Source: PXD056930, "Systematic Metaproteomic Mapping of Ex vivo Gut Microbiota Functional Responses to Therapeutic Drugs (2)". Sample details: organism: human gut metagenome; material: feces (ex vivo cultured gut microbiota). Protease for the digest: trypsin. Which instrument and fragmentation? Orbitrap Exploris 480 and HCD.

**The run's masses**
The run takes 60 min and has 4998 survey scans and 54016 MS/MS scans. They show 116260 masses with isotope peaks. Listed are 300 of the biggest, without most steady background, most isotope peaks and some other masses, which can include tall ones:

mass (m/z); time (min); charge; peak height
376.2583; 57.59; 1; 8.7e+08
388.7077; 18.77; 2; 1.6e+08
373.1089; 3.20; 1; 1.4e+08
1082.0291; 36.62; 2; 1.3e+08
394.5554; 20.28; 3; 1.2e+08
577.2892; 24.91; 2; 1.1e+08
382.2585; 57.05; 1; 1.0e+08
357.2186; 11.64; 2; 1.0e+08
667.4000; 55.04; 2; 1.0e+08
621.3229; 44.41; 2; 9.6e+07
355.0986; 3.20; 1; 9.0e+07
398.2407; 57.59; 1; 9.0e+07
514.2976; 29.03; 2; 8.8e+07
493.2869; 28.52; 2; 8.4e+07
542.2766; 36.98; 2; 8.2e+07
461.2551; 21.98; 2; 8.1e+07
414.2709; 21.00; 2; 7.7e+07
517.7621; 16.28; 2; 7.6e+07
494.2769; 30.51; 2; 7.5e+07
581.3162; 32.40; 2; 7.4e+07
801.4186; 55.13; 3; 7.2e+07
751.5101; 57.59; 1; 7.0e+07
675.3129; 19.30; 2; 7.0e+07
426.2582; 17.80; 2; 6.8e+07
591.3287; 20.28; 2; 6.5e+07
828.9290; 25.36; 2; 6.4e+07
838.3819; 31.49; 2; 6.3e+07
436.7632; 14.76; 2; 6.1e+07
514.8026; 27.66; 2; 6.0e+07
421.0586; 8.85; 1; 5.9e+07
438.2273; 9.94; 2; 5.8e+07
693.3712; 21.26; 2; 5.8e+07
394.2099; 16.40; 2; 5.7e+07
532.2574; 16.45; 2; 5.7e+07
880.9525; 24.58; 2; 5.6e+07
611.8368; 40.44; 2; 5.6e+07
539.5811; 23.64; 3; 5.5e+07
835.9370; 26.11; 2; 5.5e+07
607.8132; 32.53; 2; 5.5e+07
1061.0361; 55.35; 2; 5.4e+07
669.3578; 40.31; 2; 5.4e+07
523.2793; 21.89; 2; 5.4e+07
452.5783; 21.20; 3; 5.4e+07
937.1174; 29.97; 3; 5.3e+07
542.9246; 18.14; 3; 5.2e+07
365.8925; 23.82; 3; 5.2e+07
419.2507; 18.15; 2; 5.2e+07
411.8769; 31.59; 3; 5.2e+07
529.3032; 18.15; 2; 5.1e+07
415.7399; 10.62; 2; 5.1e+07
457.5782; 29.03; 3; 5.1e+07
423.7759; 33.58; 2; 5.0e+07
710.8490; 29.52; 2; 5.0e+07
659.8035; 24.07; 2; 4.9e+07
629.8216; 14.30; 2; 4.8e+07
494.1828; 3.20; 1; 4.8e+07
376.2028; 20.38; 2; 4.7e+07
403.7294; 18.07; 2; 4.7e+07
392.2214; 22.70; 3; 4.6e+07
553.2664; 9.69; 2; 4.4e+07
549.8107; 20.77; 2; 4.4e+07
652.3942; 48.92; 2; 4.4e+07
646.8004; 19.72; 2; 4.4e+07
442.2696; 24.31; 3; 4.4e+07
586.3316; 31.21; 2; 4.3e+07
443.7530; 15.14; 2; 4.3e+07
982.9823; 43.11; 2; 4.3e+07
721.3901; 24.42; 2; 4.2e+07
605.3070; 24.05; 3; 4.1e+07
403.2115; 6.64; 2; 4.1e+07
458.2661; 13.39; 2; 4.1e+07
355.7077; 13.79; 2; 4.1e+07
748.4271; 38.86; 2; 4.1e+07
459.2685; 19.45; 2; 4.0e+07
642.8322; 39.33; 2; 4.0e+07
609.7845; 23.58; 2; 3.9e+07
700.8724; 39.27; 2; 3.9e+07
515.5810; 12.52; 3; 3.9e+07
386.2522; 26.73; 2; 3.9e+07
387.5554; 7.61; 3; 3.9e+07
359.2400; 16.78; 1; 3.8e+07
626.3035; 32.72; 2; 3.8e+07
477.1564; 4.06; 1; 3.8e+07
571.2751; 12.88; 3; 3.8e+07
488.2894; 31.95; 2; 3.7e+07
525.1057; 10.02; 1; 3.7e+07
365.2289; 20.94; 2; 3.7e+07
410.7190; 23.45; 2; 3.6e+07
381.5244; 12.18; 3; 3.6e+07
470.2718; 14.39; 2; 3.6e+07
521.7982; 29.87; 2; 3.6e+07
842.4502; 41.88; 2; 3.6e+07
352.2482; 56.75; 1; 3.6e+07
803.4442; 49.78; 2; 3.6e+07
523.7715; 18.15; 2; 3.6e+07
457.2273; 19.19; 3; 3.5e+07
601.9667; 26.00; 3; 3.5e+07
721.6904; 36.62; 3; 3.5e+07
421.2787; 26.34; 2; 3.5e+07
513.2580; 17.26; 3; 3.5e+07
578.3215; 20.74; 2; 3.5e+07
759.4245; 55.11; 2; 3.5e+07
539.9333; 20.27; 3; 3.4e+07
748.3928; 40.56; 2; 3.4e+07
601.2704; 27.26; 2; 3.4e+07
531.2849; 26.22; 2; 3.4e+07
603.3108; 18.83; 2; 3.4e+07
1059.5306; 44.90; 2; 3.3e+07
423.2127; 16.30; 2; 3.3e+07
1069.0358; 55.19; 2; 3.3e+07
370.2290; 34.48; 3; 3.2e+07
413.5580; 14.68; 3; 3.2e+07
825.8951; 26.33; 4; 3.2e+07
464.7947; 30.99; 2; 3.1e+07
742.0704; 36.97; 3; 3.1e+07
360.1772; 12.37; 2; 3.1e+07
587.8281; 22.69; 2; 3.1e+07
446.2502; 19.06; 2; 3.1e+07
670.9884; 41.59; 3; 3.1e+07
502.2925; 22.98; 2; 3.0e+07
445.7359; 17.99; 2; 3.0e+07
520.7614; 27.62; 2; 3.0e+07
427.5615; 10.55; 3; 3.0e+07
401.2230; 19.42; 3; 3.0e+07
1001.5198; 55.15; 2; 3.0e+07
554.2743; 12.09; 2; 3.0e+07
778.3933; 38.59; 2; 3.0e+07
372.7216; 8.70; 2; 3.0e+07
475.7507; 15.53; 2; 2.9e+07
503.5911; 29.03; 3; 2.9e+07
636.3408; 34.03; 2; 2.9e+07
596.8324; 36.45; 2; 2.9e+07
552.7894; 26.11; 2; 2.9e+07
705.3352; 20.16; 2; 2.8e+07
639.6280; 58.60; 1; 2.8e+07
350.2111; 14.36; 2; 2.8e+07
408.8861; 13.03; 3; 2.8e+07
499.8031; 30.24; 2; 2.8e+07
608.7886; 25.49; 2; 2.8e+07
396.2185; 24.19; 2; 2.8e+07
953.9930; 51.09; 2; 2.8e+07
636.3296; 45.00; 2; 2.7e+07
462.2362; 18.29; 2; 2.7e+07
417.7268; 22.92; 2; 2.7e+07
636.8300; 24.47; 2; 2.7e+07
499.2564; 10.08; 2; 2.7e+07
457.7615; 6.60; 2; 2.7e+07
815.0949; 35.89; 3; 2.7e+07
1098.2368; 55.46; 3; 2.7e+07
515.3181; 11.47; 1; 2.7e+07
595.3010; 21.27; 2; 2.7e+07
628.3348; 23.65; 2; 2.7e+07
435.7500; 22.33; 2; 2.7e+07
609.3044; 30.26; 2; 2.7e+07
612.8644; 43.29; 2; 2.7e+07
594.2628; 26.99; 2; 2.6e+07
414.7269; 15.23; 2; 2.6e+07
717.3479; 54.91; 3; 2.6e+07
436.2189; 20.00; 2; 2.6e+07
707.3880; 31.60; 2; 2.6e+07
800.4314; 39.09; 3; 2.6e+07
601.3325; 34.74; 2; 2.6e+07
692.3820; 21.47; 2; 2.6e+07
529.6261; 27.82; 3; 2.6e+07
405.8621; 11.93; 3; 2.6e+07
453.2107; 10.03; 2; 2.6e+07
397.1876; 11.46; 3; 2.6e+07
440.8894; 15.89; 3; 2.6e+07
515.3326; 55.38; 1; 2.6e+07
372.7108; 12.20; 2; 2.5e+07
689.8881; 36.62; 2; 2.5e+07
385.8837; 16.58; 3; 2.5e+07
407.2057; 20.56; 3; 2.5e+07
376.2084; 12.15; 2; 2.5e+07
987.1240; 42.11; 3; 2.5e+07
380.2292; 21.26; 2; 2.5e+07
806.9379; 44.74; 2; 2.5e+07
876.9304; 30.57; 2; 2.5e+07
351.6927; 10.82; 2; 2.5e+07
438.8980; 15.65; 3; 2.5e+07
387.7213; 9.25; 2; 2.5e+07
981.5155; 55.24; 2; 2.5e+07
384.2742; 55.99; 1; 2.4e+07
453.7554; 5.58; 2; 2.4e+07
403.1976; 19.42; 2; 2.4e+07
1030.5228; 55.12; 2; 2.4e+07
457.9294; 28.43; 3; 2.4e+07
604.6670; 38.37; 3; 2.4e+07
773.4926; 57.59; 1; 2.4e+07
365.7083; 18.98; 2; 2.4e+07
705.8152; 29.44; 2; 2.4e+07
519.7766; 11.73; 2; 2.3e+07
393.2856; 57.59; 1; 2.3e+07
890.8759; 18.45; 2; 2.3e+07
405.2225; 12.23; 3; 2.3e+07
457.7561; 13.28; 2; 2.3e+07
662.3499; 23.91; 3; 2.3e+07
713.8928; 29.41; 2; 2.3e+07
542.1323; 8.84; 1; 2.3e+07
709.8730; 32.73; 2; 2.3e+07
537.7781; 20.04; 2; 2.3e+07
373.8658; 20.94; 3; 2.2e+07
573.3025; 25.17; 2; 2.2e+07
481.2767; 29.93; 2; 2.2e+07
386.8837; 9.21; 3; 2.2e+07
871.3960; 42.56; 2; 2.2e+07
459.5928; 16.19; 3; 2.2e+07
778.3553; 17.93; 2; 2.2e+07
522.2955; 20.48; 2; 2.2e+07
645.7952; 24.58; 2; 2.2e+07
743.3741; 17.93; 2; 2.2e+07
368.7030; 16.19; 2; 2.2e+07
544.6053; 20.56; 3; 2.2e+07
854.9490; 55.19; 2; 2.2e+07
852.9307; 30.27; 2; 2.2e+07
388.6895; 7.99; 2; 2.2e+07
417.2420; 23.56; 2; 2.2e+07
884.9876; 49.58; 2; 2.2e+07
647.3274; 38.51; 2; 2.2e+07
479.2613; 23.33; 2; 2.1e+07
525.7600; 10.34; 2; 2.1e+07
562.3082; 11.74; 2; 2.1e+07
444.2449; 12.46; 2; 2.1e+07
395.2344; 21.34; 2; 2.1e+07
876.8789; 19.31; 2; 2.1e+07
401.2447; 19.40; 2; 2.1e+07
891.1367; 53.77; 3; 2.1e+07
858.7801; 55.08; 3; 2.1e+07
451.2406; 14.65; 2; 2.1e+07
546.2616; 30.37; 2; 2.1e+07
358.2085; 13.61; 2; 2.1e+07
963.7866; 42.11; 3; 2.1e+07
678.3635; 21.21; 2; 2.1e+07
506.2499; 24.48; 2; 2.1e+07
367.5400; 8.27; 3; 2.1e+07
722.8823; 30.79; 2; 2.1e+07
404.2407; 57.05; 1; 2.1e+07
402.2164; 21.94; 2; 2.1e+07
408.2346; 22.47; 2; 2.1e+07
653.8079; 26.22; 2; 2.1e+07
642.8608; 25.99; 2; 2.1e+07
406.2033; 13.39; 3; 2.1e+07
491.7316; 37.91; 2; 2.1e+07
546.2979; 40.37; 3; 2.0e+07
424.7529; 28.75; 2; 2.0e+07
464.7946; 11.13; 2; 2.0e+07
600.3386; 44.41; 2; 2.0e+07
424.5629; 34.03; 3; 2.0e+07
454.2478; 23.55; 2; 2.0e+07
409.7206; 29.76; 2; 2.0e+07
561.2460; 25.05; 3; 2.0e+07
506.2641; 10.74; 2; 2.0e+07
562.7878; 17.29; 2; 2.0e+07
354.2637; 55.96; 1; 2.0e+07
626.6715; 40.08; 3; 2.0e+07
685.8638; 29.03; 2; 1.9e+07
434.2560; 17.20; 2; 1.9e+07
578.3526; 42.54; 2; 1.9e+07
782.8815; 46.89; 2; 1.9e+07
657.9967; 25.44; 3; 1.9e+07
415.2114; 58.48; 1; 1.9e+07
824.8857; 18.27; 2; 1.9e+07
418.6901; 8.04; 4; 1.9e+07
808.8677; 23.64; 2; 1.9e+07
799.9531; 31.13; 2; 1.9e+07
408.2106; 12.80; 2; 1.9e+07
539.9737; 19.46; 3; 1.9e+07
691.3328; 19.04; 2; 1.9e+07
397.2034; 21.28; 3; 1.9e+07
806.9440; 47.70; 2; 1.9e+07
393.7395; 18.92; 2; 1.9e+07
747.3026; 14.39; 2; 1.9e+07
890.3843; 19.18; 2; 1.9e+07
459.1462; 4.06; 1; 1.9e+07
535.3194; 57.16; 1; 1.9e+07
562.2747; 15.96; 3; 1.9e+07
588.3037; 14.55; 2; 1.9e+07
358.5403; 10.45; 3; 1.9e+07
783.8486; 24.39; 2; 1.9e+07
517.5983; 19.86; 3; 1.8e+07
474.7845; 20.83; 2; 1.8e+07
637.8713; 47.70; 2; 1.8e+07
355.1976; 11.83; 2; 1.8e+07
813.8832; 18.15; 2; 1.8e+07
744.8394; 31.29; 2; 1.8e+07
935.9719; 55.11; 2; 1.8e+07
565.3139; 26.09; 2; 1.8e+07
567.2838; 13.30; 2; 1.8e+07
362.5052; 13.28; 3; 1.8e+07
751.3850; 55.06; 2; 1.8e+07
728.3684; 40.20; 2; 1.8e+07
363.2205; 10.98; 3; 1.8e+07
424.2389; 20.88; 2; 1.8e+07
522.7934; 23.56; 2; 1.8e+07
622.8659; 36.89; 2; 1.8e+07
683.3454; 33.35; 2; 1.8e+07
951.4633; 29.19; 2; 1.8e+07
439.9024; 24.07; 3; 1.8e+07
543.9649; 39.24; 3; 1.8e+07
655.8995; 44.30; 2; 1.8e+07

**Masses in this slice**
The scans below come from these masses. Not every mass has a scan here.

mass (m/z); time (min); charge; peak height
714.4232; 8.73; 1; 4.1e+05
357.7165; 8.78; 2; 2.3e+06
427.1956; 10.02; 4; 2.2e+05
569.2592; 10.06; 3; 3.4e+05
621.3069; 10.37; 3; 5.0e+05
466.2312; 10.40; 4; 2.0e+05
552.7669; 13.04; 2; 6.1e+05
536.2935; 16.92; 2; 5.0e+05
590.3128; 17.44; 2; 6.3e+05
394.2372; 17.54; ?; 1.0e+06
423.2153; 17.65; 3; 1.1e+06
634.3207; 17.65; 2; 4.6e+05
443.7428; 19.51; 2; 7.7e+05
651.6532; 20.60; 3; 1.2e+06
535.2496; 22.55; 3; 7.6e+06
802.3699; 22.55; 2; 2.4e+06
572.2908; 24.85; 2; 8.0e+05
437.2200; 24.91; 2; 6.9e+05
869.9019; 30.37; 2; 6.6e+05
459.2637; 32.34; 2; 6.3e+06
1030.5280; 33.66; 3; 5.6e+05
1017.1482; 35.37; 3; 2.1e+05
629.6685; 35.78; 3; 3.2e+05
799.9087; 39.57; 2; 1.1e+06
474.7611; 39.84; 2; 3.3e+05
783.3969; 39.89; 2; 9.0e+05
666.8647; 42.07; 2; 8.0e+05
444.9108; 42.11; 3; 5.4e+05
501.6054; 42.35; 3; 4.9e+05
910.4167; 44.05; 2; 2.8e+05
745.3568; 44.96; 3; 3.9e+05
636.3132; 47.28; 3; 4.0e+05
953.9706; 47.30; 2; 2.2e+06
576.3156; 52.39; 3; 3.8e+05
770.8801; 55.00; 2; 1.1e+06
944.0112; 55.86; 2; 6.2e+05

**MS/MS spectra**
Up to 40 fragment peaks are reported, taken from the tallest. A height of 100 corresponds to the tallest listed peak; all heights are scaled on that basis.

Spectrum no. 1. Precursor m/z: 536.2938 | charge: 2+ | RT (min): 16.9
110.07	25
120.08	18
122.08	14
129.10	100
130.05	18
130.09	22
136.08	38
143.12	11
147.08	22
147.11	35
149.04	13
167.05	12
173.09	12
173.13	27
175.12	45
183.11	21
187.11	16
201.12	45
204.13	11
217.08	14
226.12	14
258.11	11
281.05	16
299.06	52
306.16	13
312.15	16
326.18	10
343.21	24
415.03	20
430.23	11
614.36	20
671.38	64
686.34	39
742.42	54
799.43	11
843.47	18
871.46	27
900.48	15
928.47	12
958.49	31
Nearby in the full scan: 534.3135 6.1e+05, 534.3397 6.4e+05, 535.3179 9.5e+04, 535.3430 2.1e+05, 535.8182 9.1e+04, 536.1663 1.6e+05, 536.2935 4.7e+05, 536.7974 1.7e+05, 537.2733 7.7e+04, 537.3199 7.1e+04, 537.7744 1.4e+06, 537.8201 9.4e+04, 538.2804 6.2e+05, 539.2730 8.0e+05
Proposed peptide: LSEAGGTLPAR
Posterior probability: 0.99
Peak annotations: y7 (671.38), y8 (742.42), b2 (201.12), y1 (175.12), y10 (958.49), y9 (871.46), a2 (173.13), y3 (343.21), b2-H2O (183.11), y6 (614.36), b3-H2O (312.15), EAG internal (258.11), y3-NH3 (326.18)

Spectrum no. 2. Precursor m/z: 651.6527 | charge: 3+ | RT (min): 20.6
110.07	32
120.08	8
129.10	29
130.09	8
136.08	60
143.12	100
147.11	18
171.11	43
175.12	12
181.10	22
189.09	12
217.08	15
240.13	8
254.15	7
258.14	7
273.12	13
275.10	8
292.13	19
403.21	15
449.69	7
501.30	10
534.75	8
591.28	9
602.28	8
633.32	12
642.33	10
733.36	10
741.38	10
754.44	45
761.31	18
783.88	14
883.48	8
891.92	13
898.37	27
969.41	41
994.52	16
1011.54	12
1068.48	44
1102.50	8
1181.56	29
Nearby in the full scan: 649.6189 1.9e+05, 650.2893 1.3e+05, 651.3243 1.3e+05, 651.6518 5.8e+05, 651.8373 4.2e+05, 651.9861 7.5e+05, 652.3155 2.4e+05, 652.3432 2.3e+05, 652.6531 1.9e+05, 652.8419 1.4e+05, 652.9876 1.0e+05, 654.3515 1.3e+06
Proposed peptide: ISAVHPDHAYEVEGVNSK via the M+1 peak
Posterior probability: 0.60
Other contenders: LNSATDSTSTTEAATPSAVK via the M+1 peak (prob. 0.20)
The evidence is split between these peptides.
Peak annotations (top candidate): Imm-Y (136.08), Imm-H (110.07), y1-H2O (129.10), y1 (147.11), y6 (633.32), y1-NH3 (130.09), b3-H2O (254.15)

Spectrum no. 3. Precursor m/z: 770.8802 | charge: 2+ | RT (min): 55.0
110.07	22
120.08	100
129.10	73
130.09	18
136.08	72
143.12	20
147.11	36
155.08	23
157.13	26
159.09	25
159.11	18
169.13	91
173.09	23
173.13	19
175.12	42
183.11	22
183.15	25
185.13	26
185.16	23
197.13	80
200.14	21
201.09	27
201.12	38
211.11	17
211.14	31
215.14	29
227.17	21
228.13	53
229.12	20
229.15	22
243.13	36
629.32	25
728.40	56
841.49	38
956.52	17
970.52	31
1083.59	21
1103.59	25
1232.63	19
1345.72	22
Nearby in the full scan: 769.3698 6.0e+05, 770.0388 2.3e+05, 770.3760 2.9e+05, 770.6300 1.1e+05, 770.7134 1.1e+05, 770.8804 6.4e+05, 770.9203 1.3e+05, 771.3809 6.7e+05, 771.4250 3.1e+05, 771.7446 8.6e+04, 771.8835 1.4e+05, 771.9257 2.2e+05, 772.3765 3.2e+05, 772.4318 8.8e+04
Proposed peptide: LNAEEFFTELAEK
Posterior probability: 0.30
Peak annotations: Imm-F (120.08), y1-H2O (129.10), b2 (228.13), y1 (147.11), a2 (200.14), y1-NH3 (130.09), b2-NH3 (211.11)

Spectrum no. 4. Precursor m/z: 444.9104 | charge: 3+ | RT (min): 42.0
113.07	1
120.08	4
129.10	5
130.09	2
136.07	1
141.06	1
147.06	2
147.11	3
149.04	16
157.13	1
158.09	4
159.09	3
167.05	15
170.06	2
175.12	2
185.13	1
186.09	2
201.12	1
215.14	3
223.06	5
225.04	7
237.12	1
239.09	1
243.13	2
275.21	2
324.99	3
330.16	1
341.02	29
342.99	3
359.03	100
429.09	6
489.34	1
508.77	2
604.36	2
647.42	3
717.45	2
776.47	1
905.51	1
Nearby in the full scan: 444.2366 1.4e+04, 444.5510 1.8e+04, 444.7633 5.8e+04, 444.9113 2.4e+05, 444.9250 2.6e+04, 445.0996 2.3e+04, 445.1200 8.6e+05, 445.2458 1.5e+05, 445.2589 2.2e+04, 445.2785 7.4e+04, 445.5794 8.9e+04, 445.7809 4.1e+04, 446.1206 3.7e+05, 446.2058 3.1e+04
Proposed peptide: NALEGMLDTLKK
Posterior probability: 0.90
Peak annotations: y1-H2O (129.10), a2 (158.09), y1 (147.11), y1-NH3 (130.09), b2 (186.09), y6 (717.45), y5 (604.36), y2 (275.21), y9-H2O^2 (508.77), y8 (905.51), y4 (489.34)

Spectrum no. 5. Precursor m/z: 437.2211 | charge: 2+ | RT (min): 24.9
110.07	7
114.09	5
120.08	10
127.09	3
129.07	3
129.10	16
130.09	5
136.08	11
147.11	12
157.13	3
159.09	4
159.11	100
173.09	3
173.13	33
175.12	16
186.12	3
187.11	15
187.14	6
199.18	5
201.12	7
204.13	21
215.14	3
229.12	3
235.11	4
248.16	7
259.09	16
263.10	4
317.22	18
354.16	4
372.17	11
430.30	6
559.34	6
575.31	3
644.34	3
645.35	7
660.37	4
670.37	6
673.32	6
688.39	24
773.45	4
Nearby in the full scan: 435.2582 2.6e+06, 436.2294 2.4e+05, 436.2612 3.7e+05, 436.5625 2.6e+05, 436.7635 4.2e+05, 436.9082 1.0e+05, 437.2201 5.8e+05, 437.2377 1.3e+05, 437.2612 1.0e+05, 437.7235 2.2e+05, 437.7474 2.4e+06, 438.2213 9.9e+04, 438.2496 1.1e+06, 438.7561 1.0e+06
Proposed peptide: unassigned

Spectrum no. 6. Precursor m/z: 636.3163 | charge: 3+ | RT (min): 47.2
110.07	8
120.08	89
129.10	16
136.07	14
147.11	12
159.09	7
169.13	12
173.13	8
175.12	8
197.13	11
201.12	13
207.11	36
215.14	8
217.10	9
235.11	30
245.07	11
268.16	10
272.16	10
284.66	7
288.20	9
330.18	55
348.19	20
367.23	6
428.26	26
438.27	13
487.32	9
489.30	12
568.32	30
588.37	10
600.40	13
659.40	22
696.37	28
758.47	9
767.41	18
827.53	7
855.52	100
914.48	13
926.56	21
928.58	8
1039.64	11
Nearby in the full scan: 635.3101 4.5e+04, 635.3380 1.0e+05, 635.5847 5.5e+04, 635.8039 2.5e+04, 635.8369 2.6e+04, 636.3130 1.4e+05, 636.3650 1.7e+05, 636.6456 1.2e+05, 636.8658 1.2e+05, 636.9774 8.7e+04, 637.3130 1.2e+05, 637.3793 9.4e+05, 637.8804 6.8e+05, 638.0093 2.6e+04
Proposed peptide: SFDSADVASLFAGAPAQPR
Posterior probability: 0.90
Peak annotations: Imm-F (120.08), SLF-H2O internal (330.18), a2 (207.11), y5 (568.32), b2 (235.11), y7 (696.37), SLF internal (348.19), y8 (767.41), y9 (914.48), ASL internal (272.16), b2-H2O (217.10), y1 (175.12), y5^2 (284.66)

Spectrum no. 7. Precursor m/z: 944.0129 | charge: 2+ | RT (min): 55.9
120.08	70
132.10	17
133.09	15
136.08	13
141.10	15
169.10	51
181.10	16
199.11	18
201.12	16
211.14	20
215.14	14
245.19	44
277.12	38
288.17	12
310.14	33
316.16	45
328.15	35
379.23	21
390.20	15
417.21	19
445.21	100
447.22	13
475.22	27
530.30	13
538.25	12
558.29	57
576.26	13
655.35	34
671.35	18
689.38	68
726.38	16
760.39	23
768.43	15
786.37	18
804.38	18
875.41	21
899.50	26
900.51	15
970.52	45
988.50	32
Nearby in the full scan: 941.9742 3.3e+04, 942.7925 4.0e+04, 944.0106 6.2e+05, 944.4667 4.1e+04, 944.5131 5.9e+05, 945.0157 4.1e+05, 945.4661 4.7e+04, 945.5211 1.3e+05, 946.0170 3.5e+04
Proposed peptide: DLPTEFTLAPLPAFELI
Posterior probability: 0.90
Peak annotations: PAFE internal (445.21), Imm-F (120.08), y6 (689.38), PAFEL internal (558.29), PAF internal (316.16), y2 (245.19), PTE internal (328.15), PLPAFE internal (655.35), PTE-H2O internal (310.14), b9 (988.50), PTEF internal (475.22), APLP internal (379.23), b7 (804.38), b7-H2O (786.37), y1 (132.10), a2 (201.12), FEL internal (390.20), b5-H2O (538.25)

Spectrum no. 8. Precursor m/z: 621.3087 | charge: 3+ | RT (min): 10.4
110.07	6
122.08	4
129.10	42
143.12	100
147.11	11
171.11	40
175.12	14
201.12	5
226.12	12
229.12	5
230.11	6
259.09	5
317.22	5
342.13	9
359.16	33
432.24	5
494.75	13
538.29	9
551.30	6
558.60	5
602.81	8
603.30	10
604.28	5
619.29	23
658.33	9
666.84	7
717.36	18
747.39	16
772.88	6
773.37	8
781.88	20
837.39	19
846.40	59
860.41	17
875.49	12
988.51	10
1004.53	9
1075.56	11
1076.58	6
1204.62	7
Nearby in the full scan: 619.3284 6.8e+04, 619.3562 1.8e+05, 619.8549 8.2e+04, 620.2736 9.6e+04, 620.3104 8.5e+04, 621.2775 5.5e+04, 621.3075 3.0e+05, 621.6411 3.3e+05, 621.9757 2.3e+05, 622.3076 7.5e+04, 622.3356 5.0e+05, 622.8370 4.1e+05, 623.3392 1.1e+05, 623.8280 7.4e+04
Proposed peptide: AVEETQEAEKKGQC[+57.0215]VR
Posterior probability: 0.99
Peak annotations: a2 (143.12), y14^2 (846.40), b2 (171.11), ETQ internal (359.16), y5 (619.29), y13^2 (781.88), y14-H2O^2 (837.39), y12^2 (717.36), y6 (747.39), y1 (175.12), y7 (875.49), y9 (1075.56), y10^2 isotope (603.30), y11-NH3^2 (658.33), y9^2 (538.29), y8 (1004.53), y13-NH3^2 (773.37), y10^2 (602.81), y11^2 (666.84), y10 (1204.62), y13-H2O^2 (772.88), TQ internal (230.11), VE-CO internal (201.12), VE internal (229.12), EE internal (259.09)

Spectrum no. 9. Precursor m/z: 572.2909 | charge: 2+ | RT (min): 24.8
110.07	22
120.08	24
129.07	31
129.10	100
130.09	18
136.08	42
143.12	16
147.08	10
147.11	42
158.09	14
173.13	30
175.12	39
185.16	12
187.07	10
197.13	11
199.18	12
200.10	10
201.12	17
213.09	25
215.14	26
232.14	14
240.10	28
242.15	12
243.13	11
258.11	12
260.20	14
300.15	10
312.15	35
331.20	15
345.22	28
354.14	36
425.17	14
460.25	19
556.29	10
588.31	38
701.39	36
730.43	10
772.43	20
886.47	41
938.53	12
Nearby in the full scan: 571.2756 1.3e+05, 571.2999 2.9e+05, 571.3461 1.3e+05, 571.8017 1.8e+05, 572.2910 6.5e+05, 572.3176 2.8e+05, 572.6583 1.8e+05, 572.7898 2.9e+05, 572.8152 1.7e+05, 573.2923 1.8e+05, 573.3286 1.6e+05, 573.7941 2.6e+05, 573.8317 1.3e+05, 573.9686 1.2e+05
Proposed peptide: EQNALQDLGR
Posterior probability: 0.99
Peak annotations: y8 (886.47), y1 (175.12), y5 (588.31), y6 (701.39), b3-H2O (354.14), y3 (345.22), b2-H2O (240.10), y7 (772.43), y4 (460.25), b4-H2O (425.17), y2 (232.14), y1-NH3 (158.09), b2 (258.11)

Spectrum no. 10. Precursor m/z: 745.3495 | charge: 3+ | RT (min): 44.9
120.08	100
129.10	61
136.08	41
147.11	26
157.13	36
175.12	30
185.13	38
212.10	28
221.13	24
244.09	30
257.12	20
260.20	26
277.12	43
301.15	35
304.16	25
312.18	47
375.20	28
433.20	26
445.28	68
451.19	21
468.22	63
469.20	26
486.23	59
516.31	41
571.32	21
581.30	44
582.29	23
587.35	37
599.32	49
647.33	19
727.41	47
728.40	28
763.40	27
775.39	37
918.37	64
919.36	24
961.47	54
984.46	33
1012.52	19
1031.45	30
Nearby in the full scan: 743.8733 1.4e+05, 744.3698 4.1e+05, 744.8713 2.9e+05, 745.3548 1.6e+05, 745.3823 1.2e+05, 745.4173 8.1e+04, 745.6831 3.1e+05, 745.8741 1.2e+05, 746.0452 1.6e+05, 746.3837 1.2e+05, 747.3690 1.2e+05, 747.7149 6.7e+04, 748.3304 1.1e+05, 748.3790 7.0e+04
Proposed peptide: GVFEVLATGGNSALGGDDFDHR
Posterior probability: 0.90
Peak annotations: Imm-F (120.08), y8 (918.37), a2 (129.10), y2 (312.18), y1 (175.12), y9 (1031.45), b4 (433.20), b3 (304.16)

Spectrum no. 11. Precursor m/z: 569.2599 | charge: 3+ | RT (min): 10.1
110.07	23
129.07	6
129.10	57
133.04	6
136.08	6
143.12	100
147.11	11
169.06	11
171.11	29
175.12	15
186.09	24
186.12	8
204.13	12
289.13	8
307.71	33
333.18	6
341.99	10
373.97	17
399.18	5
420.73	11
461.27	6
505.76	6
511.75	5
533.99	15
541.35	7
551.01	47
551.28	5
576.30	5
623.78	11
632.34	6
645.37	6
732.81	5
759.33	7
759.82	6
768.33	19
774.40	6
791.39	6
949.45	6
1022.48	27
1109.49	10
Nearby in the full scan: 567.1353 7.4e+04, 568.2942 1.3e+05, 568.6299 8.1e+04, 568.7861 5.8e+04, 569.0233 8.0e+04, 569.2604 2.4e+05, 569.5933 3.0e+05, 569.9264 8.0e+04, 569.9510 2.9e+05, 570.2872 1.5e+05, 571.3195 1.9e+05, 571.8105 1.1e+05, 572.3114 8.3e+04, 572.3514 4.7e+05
Proposed peptide: GIASMHC[+57.0215]SANTDKEGK
Posterior probability: 0.99
Peak annotations: a2 (143.12), y1-H2O (129.10), b2 (171.11), AN internal (186.09), Imm-H (110.07), y14^2 (768.33), y2 (204.13), y11^2 (623.78), y1 (147.11), y10 (1109.49), y2-H2O (186.12), y14-H2O^2 (759.33), y14-NH3^2 (759.82), y7 (791.39), y3 (333.18), y9 (949.45), y4 (461.27), Imm-C(cam) (133.04), y5 (576.30), y13^2 (732.81)

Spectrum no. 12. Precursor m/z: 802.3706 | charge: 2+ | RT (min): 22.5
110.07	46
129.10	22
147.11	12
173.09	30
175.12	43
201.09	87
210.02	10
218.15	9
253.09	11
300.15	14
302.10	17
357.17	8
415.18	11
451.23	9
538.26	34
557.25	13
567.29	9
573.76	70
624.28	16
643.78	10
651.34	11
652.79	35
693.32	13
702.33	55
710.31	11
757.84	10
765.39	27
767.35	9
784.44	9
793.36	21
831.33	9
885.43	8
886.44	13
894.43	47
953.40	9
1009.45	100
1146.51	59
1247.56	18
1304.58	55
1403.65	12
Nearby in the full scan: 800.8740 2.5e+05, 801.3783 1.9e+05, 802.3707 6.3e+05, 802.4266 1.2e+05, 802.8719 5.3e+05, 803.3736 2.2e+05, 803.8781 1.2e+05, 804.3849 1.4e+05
Proposed peptide: AEVGTHDENISFER
Posterior probability: 0.99
Peak annotations: y8 (1009.45), b2 (201.09), y9^2 (573.76), y9 (1146.51), y11 (1304.58), y12^2 (702.33), y7 (894.43), Imm-H (110.07), y1 (175.12), y11^2 (652.79), y4 (538.26), a2 (173.09), y6 (765.39), p-H2O^2 (793.36), y10 (1247.56), y10^2 (624.28), b3 (300.15), y12-H2O^2 (693.32), y12 (1403.65), HD internal (253.09), b7 (710.31), y5 (651.34), y11-H2O^2 (643.78), y13-H2O^2 (757.84), b9 (953.40), y3 (451.23)

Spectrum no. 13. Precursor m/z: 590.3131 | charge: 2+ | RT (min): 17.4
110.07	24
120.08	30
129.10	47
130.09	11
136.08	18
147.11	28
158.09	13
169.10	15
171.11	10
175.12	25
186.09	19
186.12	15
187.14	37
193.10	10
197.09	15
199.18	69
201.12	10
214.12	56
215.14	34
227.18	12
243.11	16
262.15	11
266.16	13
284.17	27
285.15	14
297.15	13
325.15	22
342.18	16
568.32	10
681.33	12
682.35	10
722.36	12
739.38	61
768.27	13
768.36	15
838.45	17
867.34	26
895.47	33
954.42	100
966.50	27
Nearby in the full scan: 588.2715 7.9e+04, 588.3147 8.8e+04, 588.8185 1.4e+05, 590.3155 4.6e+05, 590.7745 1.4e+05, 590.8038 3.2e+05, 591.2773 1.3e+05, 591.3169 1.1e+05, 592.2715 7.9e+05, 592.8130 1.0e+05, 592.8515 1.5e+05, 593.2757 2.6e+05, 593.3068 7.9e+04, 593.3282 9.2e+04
Proposed peptide: VNAGVGNGNIHK
Posterior probability: 0.99
Peak annotations: y7 (739.38), b2 (214.12), y1-H2O (129.10), y9 (895.47), y1 (147.11), y2 (284.17), y10 (966.50), Imm-H (110.07), b4-NH3 (325.15), NA internal (186.09), y8 (838.45), b4 (342.18), NAG internal (243.11), b2-NH3 (197.09), a2 (186.12), b3 (285.15), y2-H2O (266.16), NA-CO internal (158.09), y7-NH3 (722.36), y1-NH3 (130.09), y5 (568.32), y6 (682.35)

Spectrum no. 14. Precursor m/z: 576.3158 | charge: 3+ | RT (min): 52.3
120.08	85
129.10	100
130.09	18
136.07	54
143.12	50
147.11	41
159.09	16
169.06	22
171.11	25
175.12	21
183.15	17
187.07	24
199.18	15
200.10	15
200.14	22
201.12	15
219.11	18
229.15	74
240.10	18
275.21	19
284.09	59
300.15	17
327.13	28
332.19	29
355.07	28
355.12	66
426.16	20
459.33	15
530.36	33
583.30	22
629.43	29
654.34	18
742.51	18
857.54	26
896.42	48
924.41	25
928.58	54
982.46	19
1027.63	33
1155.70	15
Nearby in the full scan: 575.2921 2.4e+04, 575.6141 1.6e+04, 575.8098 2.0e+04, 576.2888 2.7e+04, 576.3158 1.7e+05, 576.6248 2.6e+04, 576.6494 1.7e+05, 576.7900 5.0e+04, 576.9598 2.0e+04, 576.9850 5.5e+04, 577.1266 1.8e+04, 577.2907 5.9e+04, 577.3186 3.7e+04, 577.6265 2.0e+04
Proposed peptide: EGDAAQQVADLVAALKK
Posterior probability: 0.99
Peak annotations: y1-H2O (129.10), b4-H2O (355.12), b3-H2O (284.09), y9 (928.58), y1 (147.11), y10 (1027.63), y5 (530.36), y6 (629.43), y8 (857.54), b2 (187.07), b2-H2O (169.06), b5-H2O (426.16), y2 (275.21), y7 (742.51), y1-NH3 (130.09), ADL internal (300.15), y4 (459.33), y11 (1155.70)

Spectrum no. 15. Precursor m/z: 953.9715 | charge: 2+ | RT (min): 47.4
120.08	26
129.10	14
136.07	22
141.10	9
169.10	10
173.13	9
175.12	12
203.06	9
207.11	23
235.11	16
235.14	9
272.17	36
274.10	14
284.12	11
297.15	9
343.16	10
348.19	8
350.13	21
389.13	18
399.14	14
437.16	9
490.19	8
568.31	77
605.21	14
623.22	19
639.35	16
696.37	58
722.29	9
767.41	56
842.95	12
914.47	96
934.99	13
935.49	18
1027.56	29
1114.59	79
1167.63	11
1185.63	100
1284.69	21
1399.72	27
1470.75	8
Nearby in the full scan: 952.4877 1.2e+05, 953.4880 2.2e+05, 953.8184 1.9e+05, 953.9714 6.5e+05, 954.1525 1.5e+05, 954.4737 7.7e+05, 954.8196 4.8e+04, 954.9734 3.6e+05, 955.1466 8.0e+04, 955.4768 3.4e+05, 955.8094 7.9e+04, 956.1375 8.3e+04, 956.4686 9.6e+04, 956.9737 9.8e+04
The same neutral mass as scan 6, at another charge and at about the same time. The peaks in common include scan 6's b2, y1, y5, y7, y8 and y9.
Proposed peptide: SFDSADVASLFAGAPAQPR
Posterior probability: 0.99
Peak annotations: y12 (1185.63), y9 (914.47), y11 (1114.59), y5 (568.31), y7 (696.37), y8 (767.41), y2 (272.17), y10 (1027.56), y14 (1399.72), Imm-F (120.08), a2 (207.11), y13 (1284.69), b3 (350.13), b6 (623.22), DSAD internal (389.13), b2 (235.11), y6 (639.35), DSA internal (274.10), b6-H2O (605.21), y1 (175.12), y12-H2O (1167.63), AP internal (169.10), b7 (722.29), AP-CO internal (141.10), PAQ internal (297.15), DS internal (203.06), b4 (437.16), SLF internal (348.19), b5-H2O (490.19), y15 (1470.75)

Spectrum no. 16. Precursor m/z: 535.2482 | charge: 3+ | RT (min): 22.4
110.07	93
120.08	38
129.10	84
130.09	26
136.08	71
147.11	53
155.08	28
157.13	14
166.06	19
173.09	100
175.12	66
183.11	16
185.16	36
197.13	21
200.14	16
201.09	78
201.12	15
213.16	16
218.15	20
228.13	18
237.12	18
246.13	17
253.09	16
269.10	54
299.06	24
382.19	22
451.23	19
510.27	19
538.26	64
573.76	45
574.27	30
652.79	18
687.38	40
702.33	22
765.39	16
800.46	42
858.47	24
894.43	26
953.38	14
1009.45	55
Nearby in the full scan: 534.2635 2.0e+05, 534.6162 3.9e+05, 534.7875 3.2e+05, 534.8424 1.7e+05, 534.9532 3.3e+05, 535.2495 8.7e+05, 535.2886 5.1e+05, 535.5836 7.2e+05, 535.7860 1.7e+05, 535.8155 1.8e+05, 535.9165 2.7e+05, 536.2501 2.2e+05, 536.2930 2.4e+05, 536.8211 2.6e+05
Same neutral mass as scan 12, in a different charge state and at about the same time. Shared peaks include that scan's y3, y4, y6, y7, y8, y9^2, y11^2 and y12^2.
Proposed peptide: AEVGTHDENISFER
Posterior probability: 0.99
Peak annotations: a2 (173.09), Imm-H (110.07), b2 (201.09), y1 (175.12), y4 (538.26), y8 (1009.45), y9^2 (573.76), Imm-F (120.08), y7 (894.43), y12^2 (702.33), y3 (451.23), NI internal (228.13), y11^2 (652.79), NI-CO internal (200.14), HD internal (253.09), y6 (765.39), IS-H2O internal (183.11), IS internal (201.12), b9 (953.38)

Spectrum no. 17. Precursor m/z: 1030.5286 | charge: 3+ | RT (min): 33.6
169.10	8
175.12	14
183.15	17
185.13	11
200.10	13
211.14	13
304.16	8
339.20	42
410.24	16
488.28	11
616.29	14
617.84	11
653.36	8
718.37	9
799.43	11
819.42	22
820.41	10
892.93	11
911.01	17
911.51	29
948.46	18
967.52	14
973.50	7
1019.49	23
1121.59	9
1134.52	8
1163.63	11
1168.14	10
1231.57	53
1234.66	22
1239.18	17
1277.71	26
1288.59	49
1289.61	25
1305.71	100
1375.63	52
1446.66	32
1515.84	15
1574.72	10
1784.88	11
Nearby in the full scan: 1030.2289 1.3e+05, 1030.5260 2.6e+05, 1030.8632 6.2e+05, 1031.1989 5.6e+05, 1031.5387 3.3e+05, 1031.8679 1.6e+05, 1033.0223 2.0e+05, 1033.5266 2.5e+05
Proposed peptide: IAELESRPAPVAAPLQASGPDAETTEAIER
Posterior probability: 0.99
Peak annotations: b13 (1305.71), y11 (1231.57), y13 (1375.63), y12 (1288.59), PLQ internal (339.20), y14 (1446.66), a13 (1277.71), y9 (1019.49), b12 (1234.66), y7 (819.42), y8 (948.46), PL-CO internal (183.15), APLQ internal (410.24), b15 (1515.84), y1 (175.12), b9 (967.52), y11^2 (616.29), QA internal (200.10), PL internal (211.14), b12^2 (617.84), b2 (185.13), b11 (1163.63), y17^2 (892.93), b7 (799.43), y4 (488.28), y15 (1574.72), y6 (718.37), PA internal (169.10), b13^2 (653.36), y2 (304.16), y10 (1134.52)

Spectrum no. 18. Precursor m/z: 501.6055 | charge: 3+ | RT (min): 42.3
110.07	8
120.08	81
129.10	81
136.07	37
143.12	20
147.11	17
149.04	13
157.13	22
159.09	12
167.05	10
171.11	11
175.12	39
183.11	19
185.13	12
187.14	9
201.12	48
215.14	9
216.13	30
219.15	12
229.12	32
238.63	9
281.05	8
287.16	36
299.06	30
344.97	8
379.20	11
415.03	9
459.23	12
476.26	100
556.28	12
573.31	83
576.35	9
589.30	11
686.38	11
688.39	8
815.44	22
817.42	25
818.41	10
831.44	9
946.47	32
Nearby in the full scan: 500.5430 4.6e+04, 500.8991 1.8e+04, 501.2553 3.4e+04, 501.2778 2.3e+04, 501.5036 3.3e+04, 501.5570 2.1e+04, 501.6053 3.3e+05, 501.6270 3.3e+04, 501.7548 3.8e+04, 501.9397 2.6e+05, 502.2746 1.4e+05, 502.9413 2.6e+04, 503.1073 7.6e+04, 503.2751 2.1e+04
Proposed peptide: LDISKMELPPGFR
Posterior probability: 0.99
Peak annotations: y4 (476.26), y5 (573.31), Imm-F (120.08), a2 (201.12), y1 (175.12), y5^2 (287.16), y8 (946.47), b2 (229.12), SK internal (216.13), b7 (817.42), y7 (815.44), y5-NH3 (556.28), y4-NH3 (459.23), y6 (686.38), y3 (379.20), y4^2 (238.63)

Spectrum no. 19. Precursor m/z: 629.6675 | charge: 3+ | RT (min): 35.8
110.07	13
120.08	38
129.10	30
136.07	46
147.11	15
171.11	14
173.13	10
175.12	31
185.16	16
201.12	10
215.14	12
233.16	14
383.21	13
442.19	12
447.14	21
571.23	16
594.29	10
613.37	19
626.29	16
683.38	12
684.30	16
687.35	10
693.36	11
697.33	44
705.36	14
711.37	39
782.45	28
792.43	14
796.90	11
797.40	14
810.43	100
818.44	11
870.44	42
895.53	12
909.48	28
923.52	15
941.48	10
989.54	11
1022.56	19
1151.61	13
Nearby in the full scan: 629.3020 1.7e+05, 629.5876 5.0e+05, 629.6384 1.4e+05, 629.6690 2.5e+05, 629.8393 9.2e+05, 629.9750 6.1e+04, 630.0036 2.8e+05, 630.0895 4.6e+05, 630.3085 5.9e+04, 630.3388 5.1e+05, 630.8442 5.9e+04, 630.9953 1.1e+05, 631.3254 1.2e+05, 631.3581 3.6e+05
Proposed peptide: YRNALSLQAPC[+57.0215]PDIIR
Posterior probability: 0.90
Peak annotations: Imm-Y (136.07), y7 (870.44), y1 (175.12), y5 (613.37), b6 (705.36), b7 (818.44), b6-H2O (687.35), y8 (941.48)

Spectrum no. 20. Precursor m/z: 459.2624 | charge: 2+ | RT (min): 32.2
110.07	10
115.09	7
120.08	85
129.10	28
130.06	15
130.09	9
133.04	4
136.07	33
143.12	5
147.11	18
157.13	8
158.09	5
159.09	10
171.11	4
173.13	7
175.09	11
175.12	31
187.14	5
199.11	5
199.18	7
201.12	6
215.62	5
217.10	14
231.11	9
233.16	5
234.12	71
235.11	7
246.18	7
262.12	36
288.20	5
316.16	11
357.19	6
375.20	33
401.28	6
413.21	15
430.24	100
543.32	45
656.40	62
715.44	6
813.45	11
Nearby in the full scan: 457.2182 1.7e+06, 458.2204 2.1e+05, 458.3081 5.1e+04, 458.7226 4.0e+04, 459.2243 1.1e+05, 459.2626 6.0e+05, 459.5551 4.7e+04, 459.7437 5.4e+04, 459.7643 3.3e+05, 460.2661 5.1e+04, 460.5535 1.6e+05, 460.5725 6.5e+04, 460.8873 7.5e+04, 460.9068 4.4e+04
Proposed peptide: NFLIPTGR
Posterior probability: 0.75
Peak annotations: y4 (430.24), Imm-F (120.08), a2 (234.12), y6 (656.40), y5 (543.32), b2 (262.12), b3 (375.20), y1 (175.12), y4-NH3 (413.21), y3-NH3 (316.16), b3-H2O (357.19), y1-NH3 (158.09), y4^2 (215.62), PT internal (199.11), PT-CO internal (171.11)

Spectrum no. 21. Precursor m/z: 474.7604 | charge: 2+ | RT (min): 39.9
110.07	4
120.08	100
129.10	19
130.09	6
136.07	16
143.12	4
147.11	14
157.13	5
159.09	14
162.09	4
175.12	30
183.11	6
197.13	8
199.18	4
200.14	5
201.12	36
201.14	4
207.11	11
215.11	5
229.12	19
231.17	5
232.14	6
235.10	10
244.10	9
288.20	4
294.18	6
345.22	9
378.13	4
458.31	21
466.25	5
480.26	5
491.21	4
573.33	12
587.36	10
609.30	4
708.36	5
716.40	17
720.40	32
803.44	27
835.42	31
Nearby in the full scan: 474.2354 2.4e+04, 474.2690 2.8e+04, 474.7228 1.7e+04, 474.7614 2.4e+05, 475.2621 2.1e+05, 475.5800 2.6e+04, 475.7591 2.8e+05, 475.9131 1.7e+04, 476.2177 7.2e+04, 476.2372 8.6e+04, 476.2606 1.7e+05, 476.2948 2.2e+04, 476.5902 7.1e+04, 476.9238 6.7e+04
Proposed peptide: IDFDIIGR
Posterior probability: 0.99
Peak annotations: Imm-F (120.08), a2 (201.12), y6 (720.40), y7 (835.42), y1 (175.12), y4 (458.31), b2 (229.12), y5 (573.33), y3 (345.22), y2 (232.14), y2-NH3 (215.11), p-NH3^2 (466.25), DFD internal (378.13), b4 (491.21)

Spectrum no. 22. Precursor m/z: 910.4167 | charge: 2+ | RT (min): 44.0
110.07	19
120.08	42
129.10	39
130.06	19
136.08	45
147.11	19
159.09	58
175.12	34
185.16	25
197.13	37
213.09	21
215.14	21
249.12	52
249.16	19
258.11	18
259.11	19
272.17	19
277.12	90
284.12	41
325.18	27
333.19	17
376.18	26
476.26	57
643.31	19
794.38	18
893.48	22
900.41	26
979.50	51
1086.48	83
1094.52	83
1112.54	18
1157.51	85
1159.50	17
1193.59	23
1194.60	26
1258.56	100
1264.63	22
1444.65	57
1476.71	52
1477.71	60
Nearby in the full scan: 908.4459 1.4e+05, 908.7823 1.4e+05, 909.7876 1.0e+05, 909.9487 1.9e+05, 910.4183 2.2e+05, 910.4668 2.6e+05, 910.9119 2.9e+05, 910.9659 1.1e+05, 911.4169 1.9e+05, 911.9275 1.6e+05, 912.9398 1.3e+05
Proposed peptide: EFVWTAGEQEFYASR
Posterior probability: 0.99
Peak annotations: y11 (1258.56), b2 (277.12), y10 (1157.51), y9 (1086.48), Imm-W (159.09), y12 (1444.65), a2 (249.12), Imm-Y (136.08), Imm-F (120.08), y1 (175.12), b3 (376.18), y7 (900.41), y5 (643.31), b2-H2O (259.11), EQ internal (258.11), b10-H2O (1159.50), y3 (333.19)

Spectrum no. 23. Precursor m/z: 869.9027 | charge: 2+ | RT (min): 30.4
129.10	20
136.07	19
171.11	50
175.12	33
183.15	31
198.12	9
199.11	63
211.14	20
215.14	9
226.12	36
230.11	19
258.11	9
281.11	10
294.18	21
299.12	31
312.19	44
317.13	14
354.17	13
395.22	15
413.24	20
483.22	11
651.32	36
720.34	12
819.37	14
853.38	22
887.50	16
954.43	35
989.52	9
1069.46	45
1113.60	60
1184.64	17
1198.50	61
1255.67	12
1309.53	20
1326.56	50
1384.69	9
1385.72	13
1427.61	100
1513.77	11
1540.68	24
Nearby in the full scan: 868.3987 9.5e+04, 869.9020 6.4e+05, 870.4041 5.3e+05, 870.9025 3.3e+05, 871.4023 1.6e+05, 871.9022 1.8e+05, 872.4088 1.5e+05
Proposed peptide: TPITQEDTSDTLMMR
Posterior probability: 0.99
Peak annotations: y12 (1427.61), b2 (199.11), y10 (1198.50), a2 (171.11), y11 (1326.56), y9 (1069.46), b3 (312.19), y5 (651.32), y8 (954.43), y1 (175.12), PI-CO internal (183.15), y13 (1540.68), y7 (853.38), b3-H2O (294.18), PI internal (211.14), y11-NH3 (1309.53), b4 (413.24), TQ internal (230.11), b4-H2O (395.22), y14^2 (819.37), QE internal (258.11), IT internal (215.14)

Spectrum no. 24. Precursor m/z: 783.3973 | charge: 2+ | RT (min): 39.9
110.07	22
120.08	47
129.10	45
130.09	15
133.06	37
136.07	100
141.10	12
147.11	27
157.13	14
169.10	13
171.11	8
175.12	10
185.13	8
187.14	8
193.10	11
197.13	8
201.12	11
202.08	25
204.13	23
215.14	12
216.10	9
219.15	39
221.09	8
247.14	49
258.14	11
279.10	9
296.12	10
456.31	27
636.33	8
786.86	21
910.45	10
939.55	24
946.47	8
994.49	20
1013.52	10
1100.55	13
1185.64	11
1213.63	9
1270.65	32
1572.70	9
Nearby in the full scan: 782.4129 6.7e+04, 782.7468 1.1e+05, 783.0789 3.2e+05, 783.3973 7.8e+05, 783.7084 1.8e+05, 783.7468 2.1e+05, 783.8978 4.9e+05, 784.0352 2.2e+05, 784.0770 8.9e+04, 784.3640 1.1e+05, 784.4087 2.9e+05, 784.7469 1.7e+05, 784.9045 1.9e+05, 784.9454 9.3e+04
Proposed peptide: LADISRVEESLGYN
Posterior probability: 0.90
Peak annotations: Imm-Y (136.07), y1 (133.06), b12 (1270.65), a2 (157.13), b10 (1100.55), SLG internal (258.14), a11 (1185.64), b9 (1013.52), y2 (296.12), b11 (1213.63), y2-NH3 (279.10), b2 (185.13)

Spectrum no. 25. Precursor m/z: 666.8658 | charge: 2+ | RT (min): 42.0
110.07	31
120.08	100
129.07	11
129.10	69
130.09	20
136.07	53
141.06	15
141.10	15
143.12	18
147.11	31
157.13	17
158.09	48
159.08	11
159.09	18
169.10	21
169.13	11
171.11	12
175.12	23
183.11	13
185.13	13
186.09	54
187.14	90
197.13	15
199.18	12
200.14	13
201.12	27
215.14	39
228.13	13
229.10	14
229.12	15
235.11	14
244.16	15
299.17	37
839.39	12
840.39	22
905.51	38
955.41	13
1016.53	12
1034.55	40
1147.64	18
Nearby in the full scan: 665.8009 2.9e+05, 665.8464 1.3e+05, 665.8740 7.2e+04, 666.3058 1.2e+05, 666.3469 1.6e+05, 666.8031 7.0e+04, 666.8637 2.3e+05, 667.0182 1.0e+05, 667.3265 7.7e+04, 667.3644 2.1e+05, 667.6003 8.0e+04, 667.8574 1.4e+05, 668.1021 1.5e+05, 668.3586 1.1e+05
Same neutral mass as scan 4, in a different charge state and at about the same time. The peaks in common include scan 4's b2, y1 and y8.
Proposed peptide: NALEGMLDTLKK
Posterior probability: 0.85
Peak annotations: y1-H2O (129.10), b2 (186.09), a2 (158.09), y9 (1034.55), y8 (905.51), b3 (299.17), y1 (147.11), y1-NH3 (130.09), y10 (1147.64), y9-H2O (1016.53)

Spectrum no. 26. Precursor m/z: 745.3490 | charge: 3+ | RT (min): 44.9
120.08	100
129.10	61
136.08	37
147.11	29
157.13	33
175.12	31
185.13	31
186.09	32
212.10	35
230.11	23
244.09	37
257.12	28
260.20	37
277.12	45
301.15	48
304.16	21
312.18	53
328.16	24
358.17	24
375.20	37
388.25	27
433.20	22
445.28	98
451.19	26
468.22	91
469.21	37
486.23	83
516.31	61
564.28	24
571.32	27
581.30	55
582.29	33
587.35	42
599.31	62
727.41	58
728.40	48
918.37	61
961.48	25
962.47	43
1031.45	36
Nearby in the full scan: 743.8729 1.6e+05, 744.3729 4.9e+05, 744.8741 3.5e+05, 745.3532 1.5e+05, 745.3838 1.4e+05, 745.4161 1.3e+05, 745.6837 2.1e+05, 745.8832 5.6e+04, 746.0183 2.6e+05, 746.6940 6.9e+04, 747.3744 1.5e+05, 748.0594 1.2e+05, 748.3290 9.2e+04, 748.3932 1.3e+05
Same precursor as scan 10 and at about the same time. The peaks in common include scan 10's b3, b4, y1, y2, y8 and y9.
Proposed peptide: GVFEVLATGGNSALGGDDFDHR
Posterior probability: 0.90
Peak annotations: Imm-F (120.08), y8 (918.37), a2 (129.10), y2 (312.18), y9 (1031.45), ATG-H2O internal (212.10), y1 (175.12), ATG internal (230.11), b4 (433.20), b3 (304.16)

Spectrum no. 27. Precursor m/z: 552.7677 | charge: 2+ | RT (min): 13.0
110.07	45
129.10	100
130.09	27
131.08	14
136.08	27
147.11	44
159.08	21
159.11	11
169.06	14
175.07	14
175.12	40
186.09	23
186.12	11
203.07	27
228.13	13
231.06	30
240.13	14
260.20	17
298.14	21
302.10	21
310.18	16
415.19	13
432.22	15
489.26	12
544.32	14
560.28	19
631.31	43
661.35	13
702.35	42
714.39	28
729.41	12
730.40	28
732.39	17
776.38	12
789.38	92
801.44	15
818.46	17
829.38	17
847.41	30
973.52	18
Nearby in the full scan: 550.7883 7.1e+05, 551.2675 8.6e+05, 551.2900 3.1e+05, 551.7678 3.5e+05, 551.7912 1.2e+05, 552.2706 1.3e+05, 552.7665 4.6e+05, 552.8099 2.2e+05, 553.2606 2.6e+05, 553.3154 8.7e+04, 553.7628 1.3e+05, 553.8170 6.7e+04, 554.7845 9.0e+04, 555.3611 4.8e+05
Proposed peptide: DSLSAAQAGER
Posterior probability: 0.99
Peak annotations: y8 (789.38), y6 (631.31), y7 (702.35), y1 (175.12), b2 (203.07), b3-H2O (298.14), y5 (560.28), y4 (432.22), a2 (175.07), y4-NH3 (415.19)

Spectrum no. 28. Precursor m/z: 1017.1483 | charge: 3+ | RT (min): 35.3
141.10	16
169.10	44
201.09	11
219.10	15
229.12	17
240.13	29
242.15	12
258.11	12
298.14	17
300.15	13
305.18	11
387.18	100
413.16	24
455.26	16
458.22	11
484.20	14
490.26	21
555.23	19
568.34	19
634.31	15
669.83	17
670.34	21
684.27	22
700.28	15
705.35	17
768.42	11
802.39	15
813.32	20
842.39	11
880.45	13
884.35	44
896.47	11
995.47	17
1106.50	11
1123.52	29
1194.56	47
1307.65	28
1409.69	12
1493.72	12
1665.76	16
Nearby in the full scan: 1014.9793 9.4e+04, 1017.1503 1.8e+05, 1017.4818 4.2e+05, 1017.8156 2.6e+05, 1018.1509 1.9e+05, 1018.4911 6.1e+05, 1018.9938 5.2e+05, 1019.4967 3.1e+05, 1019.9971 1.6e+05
Proposed peptide: VLNQIAEQGGAADAAVEAAPAEDAAEEAPAAE
Posterior probability: 0.90
Peak annotations: y4 (387.18), AAP internal (240.13), PAED internal (413.16), b5 (568.34), PAEDAA internal (555.23), PAE internal (298.14), b4 (455.26), y2 (219.10), PAEDA internal (484.20), AVE internal (300.15), AAV internal (242.15), AAD internal (258.11), b15 (1409.69), y5 (458.22), b8 (896.47), y2-H2O (201.09), b7 (768.42)

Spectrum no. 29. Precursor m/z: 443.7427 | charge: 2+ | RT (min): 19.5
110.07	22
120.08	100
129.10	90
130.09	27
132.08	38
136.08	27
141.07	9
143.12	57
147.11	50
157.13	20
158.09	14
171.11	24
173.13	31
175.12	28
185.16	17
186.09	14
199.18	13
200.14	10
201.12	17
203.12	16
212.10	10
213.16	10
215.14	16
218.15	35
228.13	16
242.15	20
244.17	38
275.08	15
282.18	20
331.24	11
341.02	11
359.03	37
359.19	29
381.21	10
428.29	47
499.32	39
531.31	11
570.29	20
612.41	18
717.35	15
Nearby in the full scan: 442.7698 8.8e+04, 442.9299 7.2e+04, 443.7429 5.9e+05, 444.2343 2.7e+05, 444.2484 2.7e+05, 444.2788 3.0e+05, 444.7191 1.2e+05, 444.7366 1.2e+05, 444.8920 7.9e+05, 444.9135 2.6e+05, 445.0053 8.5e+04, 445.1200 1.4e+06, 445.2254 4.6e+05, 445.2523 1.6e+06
Proposed peptide: NC[+57.0215]LAPIAK
Posterior probability: 0.50
Other contenders: NC[+57.0215]LAPLAK (prob. 0.50)
Leucine and isoleucine cannot be told apart here.
Peak annotations (top candidate): y1-H2O (129.10), y1 (147.11), y4 (428.29), y5 (499.32), y2 (218.15), y1-NH3 (130.09), LAP internal (282.18), y6 (612.41), y2-NH3 (201.12), b2 (275.08), y2-H2O (200.14)

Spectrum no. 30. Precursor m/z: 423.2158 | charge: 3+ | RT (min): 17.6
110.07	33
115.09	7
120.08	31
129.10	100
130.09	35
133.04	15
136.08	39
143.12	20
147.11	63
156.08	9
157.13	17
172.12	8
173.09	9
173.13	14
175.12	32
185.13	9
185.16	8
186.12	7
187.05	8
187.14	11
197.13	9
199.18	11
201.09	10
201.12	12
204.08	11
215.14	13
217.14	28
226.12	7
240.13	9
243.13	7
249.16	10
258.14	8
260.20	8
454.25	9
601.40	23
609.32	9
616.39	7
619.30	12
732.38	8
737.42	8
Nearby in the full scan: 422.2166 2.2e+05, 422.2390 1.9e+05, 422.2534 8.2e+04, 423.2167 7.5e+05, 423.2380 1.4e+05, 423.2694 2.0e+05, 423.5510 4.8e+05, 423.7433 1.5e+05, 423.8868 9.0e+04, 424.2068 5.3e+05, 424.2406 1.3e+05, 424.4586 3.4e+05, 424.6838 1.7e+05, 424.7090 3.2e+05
Proposed peptide: C[+57.0215]AEAVKEYGIK
Posterior probability: 0.90
Peak annotations: y1-H2O (129.10), y1 (147.11), Imm-Y (136.08), y1-NH3 (130.09), a1 (133.04), a2 (204.08), y5 (609.32), y6 (737.42), y2 (260.20)

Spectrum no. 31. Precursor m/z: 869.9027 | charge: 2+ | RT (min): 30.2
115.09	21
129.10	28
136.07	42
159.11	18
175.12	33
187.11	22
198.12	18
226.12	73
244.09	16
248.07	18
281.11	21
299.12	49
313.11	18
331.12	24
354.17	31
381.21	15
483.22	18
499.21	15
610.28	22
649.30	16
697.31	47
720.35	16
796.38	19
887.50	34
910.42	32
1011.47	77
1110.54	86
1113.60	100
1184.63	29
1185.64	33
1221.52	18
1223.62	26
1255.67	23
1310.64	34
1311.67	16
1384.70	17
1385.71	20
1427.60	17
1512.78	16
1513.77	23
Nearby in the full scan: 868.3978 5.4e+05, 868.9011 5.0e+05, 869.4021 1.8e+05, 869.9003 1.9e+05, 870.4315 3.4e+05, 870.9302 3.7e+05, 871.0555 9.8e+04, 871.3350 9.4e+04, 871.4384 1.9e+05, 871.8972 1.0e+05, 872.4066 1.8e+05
Proposed peptide: TPITQEDTSDTLMMR
Posterior probability: 0.60
Peak annotations: y1 (175.12), y12 (1427.60)

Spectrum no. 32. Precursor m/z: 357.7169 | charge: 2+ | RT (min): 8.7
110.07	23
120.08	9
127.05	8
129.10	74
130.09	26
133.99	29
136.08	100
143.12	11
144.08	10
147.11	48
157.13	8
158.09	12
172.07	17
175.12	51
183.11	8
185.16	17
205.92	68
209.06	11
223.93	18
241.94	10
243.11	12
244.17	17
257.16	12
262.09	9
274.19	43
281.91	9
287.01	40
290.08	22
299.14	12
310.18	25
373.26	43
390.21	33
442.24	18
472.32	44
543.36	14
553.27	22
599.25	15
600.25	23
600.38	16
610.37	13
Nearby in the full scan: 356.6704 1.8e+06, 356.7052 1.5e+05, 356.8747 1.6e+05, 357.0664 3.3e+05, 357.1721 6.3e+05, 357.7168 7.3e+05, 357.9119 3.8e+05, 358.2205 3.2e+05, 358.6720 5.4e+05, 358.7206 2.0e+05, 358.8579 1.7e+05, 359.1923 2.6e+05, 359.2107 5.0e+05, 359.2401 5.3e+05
Proposed peptide: NGAVVVR
Posterior probability: 0.95
Peak annotations: y1 (175.12), y4 (472.32), y2 (274.19), y3 (373.26), b2 (172.07), y6 (600.38), y5 (543.36), y2-NH3 (257.16), b3 (243.11), y1-NH3 (158.09), a2 (144.08)

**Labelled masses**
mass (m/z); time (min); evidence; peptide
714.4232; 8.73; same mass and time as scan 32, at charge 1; NGAVVVR
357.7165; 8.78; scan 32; NGAVVVR
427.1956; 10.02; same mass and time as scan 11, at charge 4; GIASMHC[+57.0215]SANTDKEGK
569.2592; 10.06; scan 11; GIASMHC[+57.0215]SANTDKEGK
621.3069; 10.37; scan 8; AVEETQEAEKKGQC[+57.0215]VR
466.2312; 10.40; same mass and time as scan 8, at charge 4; AVEETQEAEKKGQC[+57.0215]VR
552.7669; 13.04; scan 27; DSLSAAQAGER
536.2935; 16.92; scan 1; LSEAGGTLPAR
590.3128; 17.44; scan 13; VNAGVGNGNIHK
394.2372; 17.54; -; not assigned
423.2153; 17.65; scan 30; C[+57.0215]AEAVKEYGIK
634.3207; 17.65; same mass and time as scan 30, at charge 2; C[+57.0215]AEAVKEYGIK
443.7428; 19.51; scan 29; NC[+57.0215]LAPIAK (I or L uncertain)
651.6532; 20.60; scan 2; ISAVHPDHAYEVEGVNSK via the M+1 peak (uncertain)
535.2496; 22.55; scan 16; AEVGTHDENISFER
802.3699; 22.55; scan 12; AEVGTHDENISFER
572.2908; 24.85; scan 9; EQNALQDLGR
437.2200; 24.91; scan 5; not assigned
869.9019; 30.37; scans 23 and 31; TPITQEDTSDTLMMR
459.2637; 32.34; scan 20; NFLIPTGR (uncertain)
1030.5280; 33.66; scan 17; IAELESRPAPVAAPLQASGPDAETTEAIER
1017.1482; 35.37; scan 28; VLNQIAEQGGAADAAVEAAPAEDAAEEAPAAE
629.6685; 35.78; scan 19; YRNALSLQAPC[+57.0215]PDIIR
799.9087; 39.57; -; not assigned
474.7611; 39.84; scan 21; IDFDIIGR
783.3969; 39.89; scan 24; LADISRVEESLGYN
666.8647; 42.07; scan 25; NALEGMLDTLKK
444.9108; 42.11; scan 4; NALEGMLDTLKK
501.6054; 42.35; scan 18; LDISKMELPPGFR
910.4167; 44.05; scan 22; EFVWTAGEQEFYASR
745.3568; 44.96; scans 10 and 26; GVFEVLATGGNSALGGDDFDHR
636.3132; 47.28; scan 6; SFDSADVASLFAGAPAQPR
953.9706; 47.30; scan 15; SFDSADVASLFAGAPAQPR
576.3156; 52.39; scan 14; EGDAAQQVADLVAALKK
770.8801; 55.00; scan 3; LNAEEFFTELAEK (only a guess)
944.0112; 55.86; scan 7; DLPTEFTLAPLPAFELI